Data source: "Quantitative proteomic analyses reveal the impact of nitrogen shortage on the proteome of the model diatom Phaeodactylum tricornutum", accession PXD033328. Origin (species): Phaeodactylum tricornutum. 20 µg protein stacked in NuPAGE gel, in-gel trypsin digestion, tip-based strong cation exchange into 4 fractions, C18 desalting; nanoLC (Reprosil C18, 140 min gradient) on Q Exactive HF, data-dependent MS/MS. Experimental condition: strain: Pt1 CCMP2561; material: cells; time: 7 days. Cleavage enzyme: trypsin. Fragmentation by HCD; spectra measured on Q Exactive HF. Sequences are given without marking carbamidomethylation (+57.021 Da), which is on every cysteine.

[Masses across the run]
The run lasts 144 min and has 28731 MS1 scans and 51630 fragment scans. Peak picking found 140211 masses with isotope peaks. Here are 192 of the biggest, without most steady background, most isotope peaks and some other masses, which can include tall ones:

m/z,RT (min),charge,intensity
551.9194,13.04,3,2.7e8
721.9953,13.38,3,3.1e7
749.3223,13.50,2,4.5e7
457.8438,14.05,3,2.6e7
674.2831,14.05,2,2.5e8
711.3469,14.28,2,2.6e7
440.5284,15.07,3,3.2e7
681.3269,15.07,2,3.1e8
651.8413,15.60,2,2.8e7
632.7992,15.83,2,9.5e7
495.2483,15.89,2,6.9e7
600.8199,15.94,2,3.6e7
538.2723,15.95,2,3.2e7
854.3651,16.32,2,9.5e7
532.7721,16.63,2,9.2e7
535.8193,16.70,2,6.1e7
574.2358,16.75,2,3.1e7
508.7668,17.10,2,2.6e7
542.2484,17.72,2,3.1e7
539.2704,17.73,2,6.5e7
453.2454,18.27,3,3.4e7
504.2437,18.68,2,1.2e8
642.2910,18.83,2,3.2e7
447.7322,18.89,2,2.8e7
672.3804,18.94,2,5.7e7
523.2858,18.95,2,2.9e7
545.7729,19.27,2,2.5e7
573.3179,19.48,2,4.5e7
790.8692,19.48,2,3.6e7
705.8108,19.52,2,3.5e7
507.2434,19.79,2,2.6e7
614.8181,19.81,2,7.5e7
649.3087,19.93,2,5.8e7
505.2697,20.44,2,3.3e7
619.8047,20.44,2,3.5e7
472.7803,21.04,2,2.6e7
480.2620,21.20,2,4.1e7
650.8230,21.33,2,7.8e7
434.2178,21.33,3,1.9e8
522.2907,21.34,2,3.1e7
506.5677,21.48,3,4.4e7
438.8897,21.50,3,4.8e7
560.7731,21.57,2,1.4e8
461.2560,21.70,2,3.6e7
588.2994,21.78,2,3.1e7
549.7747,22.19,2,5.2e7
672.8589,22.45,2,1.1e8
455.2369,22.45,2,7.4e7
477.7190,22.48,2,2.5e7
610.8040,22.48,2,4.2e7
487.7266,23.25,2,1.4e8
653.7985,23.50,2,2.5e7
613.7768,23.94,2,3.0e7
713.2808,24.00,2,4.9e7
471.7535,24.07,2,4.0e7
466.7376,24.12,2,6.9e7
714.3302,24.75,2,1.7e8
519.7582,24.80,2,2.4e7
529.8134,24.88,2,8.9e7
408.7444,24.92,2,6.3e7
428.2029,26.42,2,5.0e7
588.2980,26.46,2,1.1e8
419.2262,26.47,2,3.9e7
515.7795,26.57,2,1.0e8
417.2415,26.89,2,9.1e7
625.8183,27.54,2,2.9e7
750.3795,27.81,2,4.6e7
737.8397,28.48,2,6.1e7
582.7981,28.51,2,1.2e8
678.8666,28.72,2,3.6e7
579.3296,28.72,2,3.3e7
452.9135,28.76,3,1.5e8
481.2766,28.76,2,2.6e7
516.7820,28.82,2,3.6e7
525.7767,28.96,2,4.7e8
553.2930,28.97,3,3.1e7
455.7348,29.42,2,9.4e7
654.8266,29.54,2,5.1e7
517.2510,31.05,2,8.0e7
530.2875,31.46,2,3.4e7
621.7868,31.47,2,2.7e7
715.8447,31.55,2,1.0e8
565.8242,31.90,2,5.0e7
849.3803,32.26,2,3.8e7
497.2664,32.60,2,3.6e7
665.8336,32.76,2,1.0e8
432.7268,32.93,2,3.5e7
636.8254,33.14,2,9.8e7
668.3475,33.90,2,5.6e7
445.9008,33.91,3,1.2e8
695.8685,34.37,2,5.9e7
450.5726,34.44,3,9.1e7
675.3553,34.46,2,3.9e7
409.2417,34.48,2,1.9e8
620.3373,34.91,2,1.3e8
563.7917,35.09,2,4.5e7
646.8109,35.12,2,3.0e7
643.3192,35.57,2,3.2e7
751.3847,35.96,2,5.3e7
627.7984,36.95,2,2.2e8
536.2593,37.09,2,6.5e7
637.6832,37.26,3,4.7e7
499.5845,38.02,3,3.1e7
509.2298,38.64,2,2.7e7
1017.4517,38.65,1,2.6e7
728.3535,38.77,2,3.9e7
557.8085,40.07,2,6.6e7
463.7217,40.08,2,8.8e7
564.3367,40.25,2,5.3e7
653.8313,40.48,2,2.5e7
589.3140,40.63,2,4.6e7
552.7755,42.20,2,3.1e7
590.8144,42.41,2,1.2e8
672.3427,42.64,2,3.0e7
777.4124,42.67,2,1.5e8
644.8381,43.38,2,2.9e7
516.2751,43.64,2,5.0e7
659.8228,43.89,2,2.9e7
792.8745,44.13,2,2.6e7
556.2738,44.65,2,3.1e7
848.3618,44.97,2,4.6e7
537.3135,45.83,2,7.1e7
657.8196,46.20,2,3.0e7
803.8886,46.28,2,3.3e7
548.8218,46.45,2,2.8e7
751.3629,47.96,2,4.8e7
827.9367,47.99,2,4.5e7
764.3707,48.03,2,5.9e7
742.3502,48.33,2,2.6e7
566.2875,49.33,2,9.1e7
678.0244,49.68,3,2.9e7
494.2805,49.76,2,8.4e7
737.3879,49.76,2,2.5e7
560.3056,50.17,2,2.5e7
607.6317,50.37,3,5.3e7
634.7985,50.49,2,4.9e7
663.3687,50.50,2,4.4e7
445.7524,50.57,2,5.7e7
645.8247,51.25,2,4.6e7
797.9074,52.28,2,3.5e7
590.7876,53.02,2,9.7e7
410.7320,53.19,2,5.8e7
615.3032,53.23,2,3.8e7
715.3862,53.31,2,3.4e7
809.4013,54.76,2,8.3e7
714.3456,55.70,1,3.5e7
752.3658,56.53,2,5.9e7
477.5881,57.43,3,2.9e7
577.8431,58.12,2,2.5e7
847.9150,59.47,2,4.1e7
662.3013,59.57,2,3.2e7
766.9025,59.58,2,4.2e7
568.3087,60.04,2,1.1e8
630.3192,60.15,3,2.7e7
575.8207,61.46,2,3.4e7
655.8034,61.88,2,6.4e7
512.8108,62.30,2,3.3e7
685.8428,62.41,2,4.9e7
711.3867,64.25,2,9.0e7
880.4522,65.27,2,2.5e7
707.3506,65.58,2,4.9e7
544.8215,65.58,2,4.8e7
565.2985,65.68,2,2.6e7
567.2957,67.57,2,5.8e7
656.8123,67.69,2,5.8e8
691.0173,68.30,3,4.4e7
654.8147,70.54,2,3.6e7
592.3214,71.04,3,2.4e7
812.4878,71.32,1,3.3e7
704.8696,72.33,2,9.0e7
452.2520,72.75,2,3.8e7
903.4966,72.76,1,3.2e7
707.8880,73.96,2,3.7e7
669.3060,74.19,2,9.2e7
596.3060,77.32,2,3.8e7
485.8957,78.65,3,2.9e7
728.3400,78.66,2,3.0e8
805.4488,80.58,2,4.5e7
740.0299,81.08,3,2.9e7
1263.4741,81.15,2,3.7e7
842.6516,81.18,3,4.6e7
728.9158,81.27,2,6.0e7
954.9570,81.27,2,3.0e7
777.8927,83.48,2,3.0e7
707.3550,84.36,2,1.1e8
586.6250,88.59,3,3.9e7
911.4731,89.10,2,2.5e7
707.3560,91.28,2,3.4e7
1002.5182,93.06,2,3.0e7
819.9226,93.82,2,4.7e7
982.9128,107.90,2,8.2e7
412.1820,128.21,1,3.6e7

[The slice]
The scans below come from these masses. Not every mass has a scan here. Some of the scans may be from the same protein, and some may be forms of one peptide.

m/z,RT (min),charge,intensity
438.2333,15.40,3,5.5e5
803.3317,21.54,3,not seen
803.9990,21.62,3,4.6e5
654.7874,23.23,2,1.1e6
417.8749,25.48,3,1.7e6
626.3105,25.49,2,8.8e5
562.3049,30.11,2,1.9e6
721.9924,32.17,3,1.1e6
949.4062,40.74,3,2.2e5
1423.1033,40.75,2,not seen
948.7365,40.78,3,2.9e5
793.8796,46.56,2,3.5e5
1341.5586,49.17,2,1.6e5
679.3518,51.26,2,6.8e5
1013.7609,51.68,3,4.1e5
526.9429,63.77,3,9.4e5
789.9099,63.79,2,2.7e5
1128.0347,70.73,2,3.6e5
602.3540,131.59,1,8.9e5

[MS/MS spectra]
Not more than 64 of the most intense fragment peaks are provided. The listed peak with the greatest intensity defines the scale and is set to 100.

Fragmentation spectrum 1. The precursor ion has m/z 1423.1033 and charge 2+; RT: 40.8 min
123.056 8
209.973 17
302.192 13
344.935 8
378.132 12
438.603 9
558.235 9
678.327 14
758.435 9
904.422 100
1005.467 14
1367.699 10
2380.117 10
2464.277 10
Plausible peptides:
1. TTSTM[Oxidation]EVEIEDEEEEATPETTEEAK picked at isotope +1 [toss-up, 60%]
Protein: Heat shock protein 90 (PTTT1_LOCUS36965, A0A8J9SS28), if the peptide is right
Assigned peaks:
mz,ion
904.422,y_8
1005.467,y_9
678.327,y_6
378.132,internal-TM[Oxidation]E

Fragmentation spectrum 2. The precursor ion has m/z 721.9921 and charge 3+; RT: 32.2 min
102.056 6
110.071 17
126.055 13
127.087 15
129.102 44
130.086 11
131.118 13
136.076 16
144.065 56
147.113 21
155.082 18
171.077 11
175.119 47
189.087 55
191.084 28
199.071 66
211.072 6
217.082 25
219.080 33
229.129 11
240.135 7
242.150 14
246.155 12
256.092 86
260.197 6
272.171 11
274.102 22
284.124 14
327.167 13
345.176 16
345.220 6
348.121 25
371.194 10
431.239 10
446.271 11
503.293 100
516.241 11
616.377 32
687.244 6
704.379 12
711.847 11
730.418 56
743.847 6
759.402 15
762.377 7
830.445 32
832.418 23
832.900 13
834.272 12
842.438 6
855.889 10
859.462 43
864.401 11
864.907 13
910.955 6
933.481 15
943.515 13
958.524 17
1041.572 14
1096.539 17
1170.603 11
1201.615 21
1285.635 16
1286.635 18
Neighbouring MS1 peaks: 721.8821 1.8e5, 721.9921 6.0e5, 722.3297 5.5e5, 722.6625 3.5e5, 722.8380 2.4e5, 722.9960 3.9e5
Plausible peptides:
1. DTGVGM[Oxidation]THDEM[Oxidation]VENLGTVAR [near certain, 99%]
Protein: Heat shock protein 90 (PTTT1_LOCUS36965, A0A8J9SS28)
Assigned peaks:
mz,ion
503.293,y_5
256.092,b_3-H2O
199.071,b_2-H2O
730.418,y_7
189.087,a_2
175.119,y_1
859.462,y_8
616.377,y_6
217.082,b_2
274.102,b_3
1286.635,y_12-CH4SO 13C
958.524,y_9
110.071,imm H
1285.635,y_12-CH4SO
1041.572,y_10-CH4SO
246.155,y_2
229.129,y_2-NH3
711.847,y_13-CH4SO++
1170.603,y_11-CH4SO
446.271,y_4
345.220,y_3
842.438,y_8-NH3
102.056,imm E
743.847,y_13++

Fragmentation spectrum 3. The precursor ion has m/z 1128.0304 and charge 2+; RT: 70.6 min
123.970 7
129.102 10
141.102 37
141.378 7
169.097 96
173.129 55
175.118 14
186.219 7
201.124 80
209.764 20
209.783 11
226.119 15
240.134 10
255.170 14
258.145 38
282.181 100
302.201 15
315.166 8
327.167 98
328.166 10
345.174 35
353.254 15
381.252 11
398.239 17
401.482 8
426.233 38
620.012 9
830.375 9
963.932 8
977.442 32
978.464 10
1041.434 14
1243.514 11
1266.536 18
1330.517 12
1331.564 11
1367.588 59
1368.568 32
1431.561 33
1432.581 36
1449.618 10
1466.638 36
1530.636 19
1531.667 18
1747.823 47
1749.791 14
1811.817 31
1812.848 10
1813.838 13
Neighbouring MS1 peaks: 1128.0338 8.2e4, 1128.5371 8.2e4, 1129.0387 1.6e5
Plausible peptides:
1. SLGSVPAIVTSSDFGNSANM[Oxidation]ER [very likely, 90%]
Protein: Heat shock protein 90 (PTTT1_LOCUS36965, A0A8J9SS28)
Assigned peaks:
mz,ion
282.181,internal-PAI
327.167,b_4-H2O
201.124,b_2
173.129,a_2
1747.823,y_17-CH4SO
426.233,b_5-H2O
258.145,b_3
1466.638,y_14-CH4SO
345.174,b_4
1431.561,y_13
977.442,y_9-CH4SO
1811.817,y_17
1530.636,y_14
1266.536,y_12-CH4SO
1041.434,y_9
175.118,y_1
1330.517,y_12
1243.514,y_11
240.134,b_3-H2O
830.375,y_8-CH4SO

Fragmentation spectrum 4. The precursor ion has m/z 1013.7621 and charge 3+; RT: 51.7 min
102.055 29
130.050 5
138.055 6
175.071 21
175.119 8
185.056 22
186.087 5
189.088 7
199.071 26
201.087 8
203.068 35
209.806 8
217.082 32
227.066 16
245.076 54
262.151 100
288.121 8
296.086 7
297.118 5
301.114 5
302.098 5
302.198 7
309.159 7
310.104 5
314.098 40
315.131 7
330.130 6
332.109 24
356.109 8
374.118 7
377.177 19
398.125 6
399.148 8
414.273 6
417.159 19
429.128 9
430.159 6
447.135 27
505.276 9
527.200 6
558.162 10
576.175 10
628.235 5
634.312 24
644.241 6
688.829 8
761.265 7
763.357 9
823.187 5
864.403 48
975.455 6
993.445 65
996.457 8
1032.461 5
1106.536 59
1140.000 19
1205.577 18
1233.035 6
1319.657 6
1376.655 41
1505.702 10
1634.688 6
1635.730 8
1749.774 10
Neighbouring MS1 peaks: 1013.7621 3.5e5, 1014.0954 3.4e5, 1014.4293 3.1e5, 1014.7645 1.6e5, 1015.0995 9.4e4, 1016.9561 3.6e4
Plausible peptides:
1. DSEDEGQSEAEIDEEGNVIETEEKDSR [near certain, 99%]
Protein: Heat shock protein 90 (PTTT1_LOCUS36965, A0A8J9SS28)
Assigned peaks:
mz,ion
262.151,y_2
993.445,y_8
1106.536,y_9
245.076,internal-ED
864.403,y_7
1376.655,y_12
314.098,b_3-H2O
203.068,b_2
217.082,internal-SE
102.055,imm E
447.135,b_4
199.071,internal-SE-H2O
634.312,y_5
332.109,b_3
185.056,b_2-H2O
175.071,a_2
417.159,internal-SEAE
377.177,y_3
1140.000,y_20++
227.066,internal-ED-H2O
1749.774,y_15
558.162,b_5-H2O
1505.702,y_13
576.175,b_5
763.357,y_6
429.128,b_4-H2O
505.276,y_4
688.829,y_12++
175.119,y_1
201.087,internal-EA
996.457,y_17++
288.121,internal-SEA
356.109,internal-EDE-H2O
189.088,internal-SE-CO
315.131,internal-EGQ
761.265,b_7
374.118,internal-EDE
975.455,y_8-H2O
330.130,internal-EAE
430.159,internal-DEGQ
1319.657,y_11
302.098,internal-DEG
297.118,internal-EGQ-H2O
301.114,internal-EGN
186.087,internal-GQ

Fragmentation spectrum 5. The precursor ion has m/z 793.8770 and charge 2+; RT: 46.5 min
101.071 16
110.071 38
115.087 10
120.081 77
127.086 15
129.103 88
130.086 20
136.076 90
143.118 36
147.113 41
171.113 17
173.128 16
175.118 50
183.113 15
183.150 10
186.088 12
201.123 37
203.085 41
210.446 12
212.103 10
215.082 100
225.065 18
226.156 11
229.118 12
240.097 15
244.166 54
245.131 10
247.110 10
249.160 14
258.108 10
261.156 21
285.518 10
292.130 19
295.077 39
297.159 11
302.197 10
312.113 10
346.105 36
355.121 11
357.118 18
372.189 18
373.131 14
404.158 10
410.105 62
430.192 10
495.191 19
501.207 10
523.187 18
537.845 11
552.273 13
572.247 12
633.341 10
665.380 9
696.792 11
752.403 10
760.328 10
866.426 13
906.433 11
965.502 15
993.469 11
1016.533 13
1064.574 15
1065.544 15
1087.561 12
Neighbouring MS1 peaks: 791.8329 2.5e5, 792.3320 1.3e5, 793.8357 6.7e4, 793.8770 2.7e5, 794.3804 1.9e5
Plausible peptides:
1. M[Oxidation]M[Oxidation]DIVVNSLYQNK [very likely, 90%]
Protein: Heat shock protein 90 (PTTT1_LOCUS36965, A0A8J9SS28)
Assigned peaks:
mz,ion
136.076,imm Y
129.103,y_1-H2O
410.105,b_3
147.113,y_1
295.077,b_2
346.105,b_3-CH4SO
261.156,y_2
130.086,y_1-NH3
495.191,a_4
523.187,b_4
372.189,y_3-NH3
101.071,imm Q
965.502,y_8
1064.574,y_9
866.426,y_7
552.273,y_4
752.403,y_6

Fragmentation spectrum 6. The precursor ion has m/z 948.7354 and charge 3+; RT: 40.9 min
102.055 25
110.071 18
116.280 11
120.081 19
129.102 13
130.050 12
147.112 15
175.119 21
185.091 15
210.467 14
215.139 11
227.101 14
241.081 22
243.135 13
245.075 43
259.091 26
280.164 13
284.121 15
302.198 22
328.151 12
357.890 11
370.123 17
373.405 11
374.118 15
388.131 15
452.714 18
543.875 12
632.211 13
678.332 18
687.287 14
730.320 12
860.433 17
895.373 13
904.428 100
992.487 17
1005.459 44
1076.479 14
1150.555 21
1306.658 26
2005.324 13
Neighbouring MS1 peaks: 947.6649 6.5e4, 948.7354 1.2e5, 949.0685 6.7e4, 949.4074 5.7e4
Plausible peptides:
1. TTSTM[Oxidation]EVEIEDEEEEATPETTEEAK [toss-up, 60%]
Protein: Heat shock protein 90 (PTTT1_LOCUS36965, A0A8J9SS28), if the peptide is right
Assigned peaks:
mz,ion
904.428,y_8
1005.459,y_9
102.055,imm E
678.332,y_6
452.714,y_8++
370.123,internal-EEE-H2O
185.091,b_2-H2O
388.131,internal-EEE
374.118,internal-EDE
147.112,y_1
687.287,internal-PETTEE
895.373,b_8
129.102,y_1-H2O
328.151,internal-TPE

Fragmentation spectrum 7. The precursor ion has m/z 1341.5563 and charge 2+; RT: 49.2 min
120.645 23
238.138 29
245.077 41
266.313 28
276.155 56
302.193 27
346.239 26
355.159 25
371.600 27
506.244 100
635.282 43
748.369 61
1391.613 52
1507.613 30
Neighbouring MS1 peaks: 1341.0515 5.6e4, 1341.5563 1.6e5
Plausible peptides:
1. DSEDEGQSEAEIDEEGNVIETEEK picked at isotope +1 [toss-up, 60%]
Protein: Heat shock protein 90 (PTTT1_LOCUS36965, A0A8J9SS28), if the peptide is right
Assigned peaks:
mz,ion
506.244,y_4
748.369,y_6
276.155,y_2
1391.613,y_12
635.282,y_5
245.077,internal-ED

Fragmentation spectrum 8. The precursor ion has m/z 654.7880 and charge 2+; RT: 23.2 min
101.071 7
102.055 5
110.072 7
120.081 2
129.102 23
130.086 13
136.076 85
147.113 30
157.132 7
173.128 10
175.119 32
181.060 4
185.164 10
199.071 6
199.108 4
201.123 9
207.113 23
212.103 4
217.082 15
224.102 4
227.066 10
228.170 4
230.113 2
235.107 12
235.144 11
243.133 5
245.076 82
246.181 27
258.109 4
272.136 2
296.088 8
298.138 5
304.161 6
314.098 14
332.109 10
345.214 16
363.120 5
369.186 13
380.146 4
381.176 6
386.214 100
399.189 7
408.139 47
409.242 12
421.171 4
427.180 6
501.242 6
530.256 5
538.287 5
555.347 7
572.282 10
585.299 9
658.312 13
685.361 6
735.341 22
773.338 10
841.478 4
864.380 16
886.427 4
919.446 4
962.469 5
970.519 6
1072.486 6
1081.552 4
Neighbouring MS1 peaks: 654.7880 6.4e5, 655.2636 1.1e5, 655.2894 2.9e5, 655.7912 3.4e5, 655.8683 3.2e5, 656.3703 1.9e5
Plausible peptides:
1. EDSLEYADPNR [near certain, 99%]
Protein: Heat shock protein 90 (PTTT1_LOCUS36965, A0A8J9SS28)
Assigned peaks:
mz,ion
386.214,y_3
136.076,imm Y
245.076,b_2
175.119,y_1
735.341,y_6
864.380,y_7
217.082,a_2
314.098,b_3-H2O
369.186,y_3-NH3
173.128,internal-SL-CO
227.066,b_2-H2O
332.109,b_3
572.282,y_5
201.123,internal-SL
427.180,b_4-H2O
501.242,y_4
102.055,a_1
243.133,internal-LE
212.103,internal-PN
272.136,y_2-NH3
Probably co-isolated: AYADIDGAPEER (2+, m/z 653.80): b_2 235.107, y_2 304.161, b_4 421.171, y_4 530.256, y_6 658.312, y_7 773.338, y_8 886.427, y_10 1072.486

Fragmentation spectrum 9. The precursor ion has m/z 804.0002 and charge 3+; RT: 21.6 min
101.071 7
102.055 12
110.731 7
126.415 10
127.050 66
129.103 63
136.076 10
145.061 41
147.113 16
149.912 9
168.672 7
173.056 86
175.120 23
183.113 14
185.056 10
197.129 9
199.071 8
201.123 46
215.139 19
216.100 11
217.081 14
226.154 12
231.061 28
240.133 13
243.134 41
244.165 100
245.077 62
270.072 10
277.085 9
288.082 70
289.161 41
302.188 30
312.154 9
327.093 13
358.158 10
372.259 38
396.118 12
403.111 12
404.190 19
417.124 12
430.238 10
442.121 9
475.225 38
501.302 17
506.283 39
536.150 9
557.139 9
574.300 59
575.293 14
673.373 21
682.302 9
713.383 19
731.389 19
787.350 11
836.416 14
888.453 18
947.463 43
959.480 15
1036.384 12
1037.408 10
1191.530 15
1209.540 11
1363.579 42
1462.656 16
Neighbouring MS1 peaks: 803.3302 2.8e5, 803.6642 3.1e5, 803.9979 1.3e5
Plausible peptides:
1. GDDGDDEIEVGDDESETEEKPK picked at isotope +2 [near certain, 99%]
Protein: Heat shock protein 90 (PTTT1_LOCUS36965, A0A8J9SS28)
Assigned peaks:
mz,ion
244.165,y_2
173.056,b_2
288.082,b_3
129.103,y_1-H2O
947.463,y_8
1363.579,y_12
145.061,a_2
372.259,y_3
713.383,y_6-H2O
731.389,y_6
501.302,y_4
1462.656,y_13
147.113,y_1
1191.530,y_10
327.093,b_4-H2O
417.124,internal-GDDE
226.154,y_2-H2O
403.111,internal-DDGD
102.055,imm E
787.350,y_14-H2O++
358.158,internal-DEI
270.072,b_3-H2O
682.302,y_12++
557.139,b_6-H2O
442.121,b_5-H2O

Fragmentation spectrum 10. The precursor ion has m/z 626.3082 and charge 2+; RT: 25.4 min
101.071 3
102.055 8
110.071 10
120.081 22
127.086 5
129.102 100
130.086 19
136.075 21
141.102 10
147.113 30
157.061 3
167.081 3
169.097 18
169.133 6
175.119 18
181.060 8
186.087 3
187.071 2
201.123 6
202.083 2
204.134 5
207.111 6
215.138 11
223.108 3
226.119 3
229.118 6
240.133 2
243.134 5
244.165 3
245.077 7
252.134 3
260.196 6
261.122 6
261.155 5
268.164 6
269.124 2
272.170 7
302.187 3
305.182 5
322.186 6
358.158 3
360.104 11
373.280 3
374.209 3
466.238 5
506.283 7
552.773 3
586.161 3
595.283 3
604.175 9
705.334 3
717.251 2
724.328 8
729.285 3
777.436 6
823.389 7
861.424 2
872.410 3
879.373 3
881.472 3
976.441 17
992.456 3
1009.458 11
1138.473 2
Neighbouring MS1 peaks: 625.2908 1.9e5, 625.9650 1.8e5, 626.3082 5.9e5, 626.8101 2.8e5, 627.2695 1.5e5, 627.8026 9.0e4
Plausible peptides:
1. FKDEDEDLIK [near certain, 99%]
Protein: Heat shock protein 90 (PTTT1_LOCUS36965, A0A8J9SS28)
Assigned peaks:
mz,ion
129.102,y_1-H2O
147.113,y_1
120.081,imm F
130.086,y_1-NH3
976.441,y_8
102.055,imm E
260.196,y_2
373.280,y_3
552.773,y_9++
861.424,y_7

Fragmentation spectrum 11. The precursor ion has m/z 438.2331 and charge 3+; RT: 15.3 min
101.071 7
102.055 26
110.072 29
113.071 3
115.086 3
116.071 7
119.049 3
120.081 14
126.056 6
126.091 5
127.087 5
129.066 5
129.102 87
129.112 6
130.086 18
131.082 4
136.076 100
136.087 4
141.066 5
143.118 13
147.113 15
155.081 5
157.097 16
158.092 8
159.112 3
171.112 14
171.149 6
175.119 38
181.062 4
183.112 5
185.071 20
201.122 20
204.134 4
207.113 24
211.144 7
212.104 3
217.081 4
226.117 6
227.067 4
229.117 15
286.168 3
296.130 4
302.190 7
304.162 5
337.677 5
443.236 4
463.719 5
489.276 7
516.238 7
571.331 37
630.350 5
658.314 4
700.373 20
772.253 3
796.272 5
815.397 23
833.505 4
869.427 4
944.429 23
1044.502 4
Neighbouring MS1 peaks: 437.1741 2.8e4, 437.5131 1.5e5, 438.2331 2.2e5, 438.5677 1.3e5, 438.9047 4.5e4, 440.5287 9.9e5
Plausible peptides:
1. LGVVEDEPNRGK [near certain, 99%]
Protein: Heat shock protein 90 (PTTT1_LOCUS36965, A0A8J9SS28)
Assigned peaks:
mz,ion
129.102,y_1-H2O
571.331,y_5
102.055,imm E
815.397,y_7
700.373,y_6
130.086,y_1-NH3
147.113,y_1
171.112,b_2
143.118,a_2
129.112,imm R
463.719,y_8-H2O++
204.134,y_2
286.168,y_5++

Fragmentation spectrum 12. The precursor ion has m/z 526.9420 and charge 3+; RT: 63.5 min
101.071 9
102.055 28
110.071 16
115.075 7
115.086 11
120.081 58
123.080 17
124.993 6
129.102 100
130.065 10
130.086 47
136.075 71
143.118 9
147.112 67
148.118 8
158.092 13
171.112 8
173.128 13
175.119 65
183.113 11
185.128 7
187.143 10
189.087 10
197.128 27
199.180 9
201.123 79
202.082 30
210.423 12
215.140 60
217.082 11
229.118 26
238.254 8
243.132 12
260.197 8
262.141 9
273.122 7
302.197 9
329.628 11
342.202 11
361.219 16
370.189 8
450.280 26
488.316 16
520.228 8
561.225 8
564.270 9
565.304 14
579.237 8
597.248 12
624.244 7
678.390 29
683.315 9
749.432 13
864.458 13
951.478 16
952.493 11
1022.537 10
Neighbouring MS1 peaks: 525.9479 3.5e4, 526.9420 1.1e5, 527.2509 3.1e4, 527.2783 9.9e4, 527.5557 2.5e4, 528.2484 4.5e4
Plausible peptides:
1. ELISNASDALDKFR [near certain, 99%]
Protein: Heat shock protein 90 (PTTT1_LOCUS36965, A0A8J9SS28)
Assigned peaks:
mz,ion
175.119,y_1
215.140,a_2
120.081,imm F
678.390,y_5
102.055,a_1
450.280,y_3
951.478,y_8
565.304,y_4
749.432,y_6
158.092,y_1-NH3
864.458,y_7
243.132,b_2
1022.537,y_9

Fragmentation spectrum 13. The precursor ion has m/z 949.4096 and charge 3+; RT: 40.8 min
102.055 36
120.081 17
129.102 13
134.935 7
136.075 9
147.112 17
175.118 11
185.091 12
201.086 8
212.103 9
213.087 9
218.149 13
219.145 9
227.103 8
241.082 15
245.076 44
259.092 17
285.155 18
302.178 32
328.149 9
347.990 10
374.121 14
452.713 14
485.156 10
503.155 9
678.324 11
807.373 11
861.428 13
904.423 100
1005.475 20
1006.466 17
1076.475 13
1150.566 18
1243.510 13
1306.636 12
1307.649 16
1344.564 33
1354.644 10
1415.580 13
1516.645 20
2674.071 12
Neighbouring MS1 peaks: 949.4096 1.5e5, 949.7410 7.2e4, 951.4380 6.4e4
Plausible peptides:
1. TTSTM[Oxidation]EVEIEDEEEEATPETTEEAK picked at isotope +2 [very likely, 90%]
Protein: Heat shock protein 90 (PTTT1_LOCUS36965, A0A8J9SS28)
Assigned peaks:
mz,ion
904.423,y_8
102.055,imm E
1005.475,y_9
147.112,y_1
374.121,internal-EDE
452.713,y_8++
129.102,y_1-H2O
218.149,y_2
185.091,b_2-H2O
807.373,y_7
678.324,y_6
328.149,internal-TPE

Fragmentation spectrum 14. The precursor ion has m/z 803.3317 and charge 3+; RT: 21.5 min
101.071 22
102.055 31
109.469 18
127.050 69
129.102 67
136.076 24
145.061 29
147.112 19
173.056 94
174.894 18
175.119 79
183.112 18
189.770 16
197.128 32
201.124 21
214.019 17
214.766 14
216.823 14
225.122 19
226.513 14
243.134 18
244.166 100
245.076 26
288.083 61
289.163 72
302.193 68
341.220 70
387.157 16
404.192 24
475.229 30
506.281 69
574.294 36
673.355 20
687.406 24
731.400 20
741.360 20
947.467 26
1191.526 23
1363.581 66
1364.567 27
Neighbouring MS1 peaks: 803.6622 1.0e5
Plausible peptides:
1. GDDGDDEIEVGDDESETEEKPK [very likely, 90%]
Protein: Heat shock protein 90 (PTTT1_LOCUS36965, A0A8J9SS28)
Assigned peaks:
mz,ion
244.166,y_2
173.056,b_2
129.102,y_1-H2O
1363.581,y_12
288.083,b_3
102.055,imm E
145.061,a_2
947.467,y_8
1191.526,y_10
731.400,y_6
147.112,y_1

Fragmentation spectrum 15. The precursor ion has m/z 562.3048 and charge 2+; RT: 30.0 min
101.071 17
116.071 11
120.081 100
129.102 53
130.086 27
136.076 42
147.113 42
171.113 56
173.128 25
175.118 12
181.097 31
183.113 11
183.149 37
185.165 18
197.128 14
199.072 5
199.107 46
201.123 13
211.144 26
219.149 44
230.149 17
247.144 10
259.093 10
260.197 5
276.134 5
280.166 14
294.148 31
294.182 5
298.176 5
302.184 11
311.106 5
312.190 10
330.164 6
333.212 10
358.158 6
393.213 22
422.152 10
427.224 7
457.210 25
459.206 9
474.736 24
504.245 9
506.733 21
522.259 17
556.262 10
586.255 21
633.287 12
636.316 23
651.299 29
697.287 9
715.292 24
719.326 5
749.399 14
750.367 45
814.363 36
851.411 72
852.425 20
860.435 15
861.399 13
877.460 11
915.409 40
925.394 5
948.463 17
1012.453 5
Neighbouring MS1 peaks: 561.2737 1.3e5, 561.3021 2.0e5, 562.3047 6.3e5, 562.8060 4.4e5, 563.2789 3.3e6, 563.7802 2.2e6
Plausible peptides:
1. FVQISSESVK [near certain, 99%]
Protein: Heat shock protein 90 (PTTT1_LOCUS36965, A0A8J9SS28)
Assigned peaks:
mz,ion
120.081,imm F
129.102,y_1-H2O
219.149,a_2
147.113,y_1
130.086,y_1-NH3
636.316,y_6
101.071,imm Q
860.435,y_8-NH3
749.399,y_7
861.399,b_8-NH3
877.460,y_8
333.212,y_3
247.144,b_2
Probably co-isolated: LPTVEEYM[Oxidation]K (2+, m/z 563.28): b_2 211.144, y_2 294.148, b_3 312.190, y_3 457.210, y_4 586.255, y_5 715.292, y_6 814.363, y_7 915.409

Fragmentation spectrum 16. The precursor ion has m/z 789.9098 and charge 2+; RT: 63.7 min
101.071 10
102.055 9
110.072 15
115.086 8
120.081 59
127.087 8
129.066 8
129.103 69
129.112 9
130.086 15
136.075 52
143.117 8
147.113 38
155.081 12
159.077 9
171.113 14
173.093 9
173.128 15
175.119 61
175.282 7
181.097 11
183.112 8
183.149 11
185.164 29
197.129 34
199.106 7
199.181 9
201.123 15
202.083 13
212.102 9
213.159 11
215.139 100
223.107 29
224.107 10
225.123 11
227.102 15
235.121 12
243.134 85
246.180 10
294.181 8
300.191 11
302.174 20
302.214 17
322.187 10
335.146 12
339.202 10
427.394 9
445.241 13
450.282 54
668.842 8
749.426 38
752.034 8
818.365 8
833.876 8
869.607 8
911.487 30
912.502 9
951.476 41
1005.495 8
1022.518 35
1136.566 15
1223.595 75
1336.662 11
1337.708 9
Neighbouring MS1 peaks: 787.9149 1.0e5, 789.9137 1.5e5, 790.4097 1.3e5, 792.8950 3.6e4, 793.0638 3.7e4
Same neutral mass as scan 12, in a different charge state and at about the same time. The peaks in common include that scan's b_2, y_1, y_3, y_6, y_8 and y_9.
Plausible peptides:
1. ELISNASDALDKFR [near certain, 99%]
Protein: Heat shock protein 90 (PTTT1_LOCUS36965, A0A8J9SS28)
Assigned peaks:
mz,ion
215.139,a_2
243.134,b_2
1223.595,y_11
175.119,y_1
120.081,imm F
450.282,y_3
951.476,y_8
749.426,y_6
1022.518,y_9
1136.566,y_10
173.128,internal-IS-CO
201.123,internal-IS
202.083,internal-SN
1336.662,y_12
225.123,b_2-H2O
322.187,y_2
129.112,imm R
102.055,a_1
159.077,internal-AS
183.112,internal-IS-H2O
1005.495,y_9-NH3
668.842,y_12++

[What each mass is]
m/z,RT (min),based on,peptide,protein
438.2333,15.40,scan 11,LGVVEDEPNRGK,Heat shock protein 90 (A0A8J9SS28)
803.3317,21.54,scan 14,GDDGDDEIEVGDDESETEEKPK,Heat shock protein 90 (A0A8J9SS28)
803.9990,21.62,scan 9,GDDGDDEIEVGDDESETEEKPK picked at isotope +2,Heat shock protein 90 (A0A8J9SS28)
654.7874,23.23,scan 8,EDSLEYADPNR,Heat shock protein 90 (A0A8J9SS28)
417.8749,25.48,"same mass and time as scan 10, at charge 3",FKDEDEDLIK,Heat shock protein 90 (A0A8J9SS28)
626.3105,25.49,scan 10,FKDEDEDLIK,Heat shock protein 90 (A0A8J9SS28)
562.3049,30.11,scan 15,FVQISSESVK,Heat shock protein 90 (A0A8J9SS28)
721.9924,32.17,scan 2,DTGVGM[Oxidation]THDEM[Oxidation]VENLGTVAR,Heat shock protein 90 (A0A8J9SS28)
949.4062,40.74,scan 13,TTSTM[Oxidation]EVEIEDEEEEATPETTEEAK picked at isotope +2,Heat shock protein 90 (A0A8J9SS28)
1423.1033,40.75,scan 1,TTSTM[Oxidation]EVEIEDEEEEATPETTEEAK picked at isotope +1 (uncertain),"Heat shock protein 90 (A0A8J9SS28), if the peptide is right"
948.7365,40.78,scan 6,TTSTM[Oxidation]EVEIEDEEEEATPETTEEAK (uncertain),"Heat shock protein 90 (A0A8J9SS28), if the peptide is right"
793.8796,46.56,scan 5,M[Oxidation]M[Oxidation]DIVVNSLYQNK,Heat shock protein 90 (A0A8J9SS28)
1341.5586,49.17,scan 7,DSEDEGQSEAEIDEEGNVIETEEK picked at isotope +1 (uncertain),"Heat shock protein 90 (A0A8J9SS28), if the peptide is right"
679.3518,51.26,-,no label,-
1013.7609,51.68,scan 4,DSEDEGQSEAEIDEEGNVIETEEKDSR,Heat shock protein 90 (A0A8J9SS28)
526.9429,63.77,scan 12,ELISNASDALDKFR,Heat shock protein 90 (A0A8J9SS28)
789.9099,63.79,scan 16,ELISNASDALDKFR,Heat shock protein 90 (A0A8J9SS28)
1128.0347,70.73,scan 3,SLGSVPAIVTSSDFGNSANM[Oxidation]ER,Heat shock protein 90 (A0A8J9SS28)
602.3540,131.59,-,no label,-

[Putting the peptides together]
- Scans 2, 3, 4, 5, 8, 9, 10, 11, 12, 13, 14, 15 and 16: 11 peptides of Heat shock protein 90 (PTTT1_LOCUS36965, A0A8J9SS28). These scans cover residues 19-31, 37-50, 85-104, 191-201, 221-245, 249-270, 425-451, 465-476, 559-578 and 612-633 of its 716 residues. Scans 1, 6 and 7 may belong here too.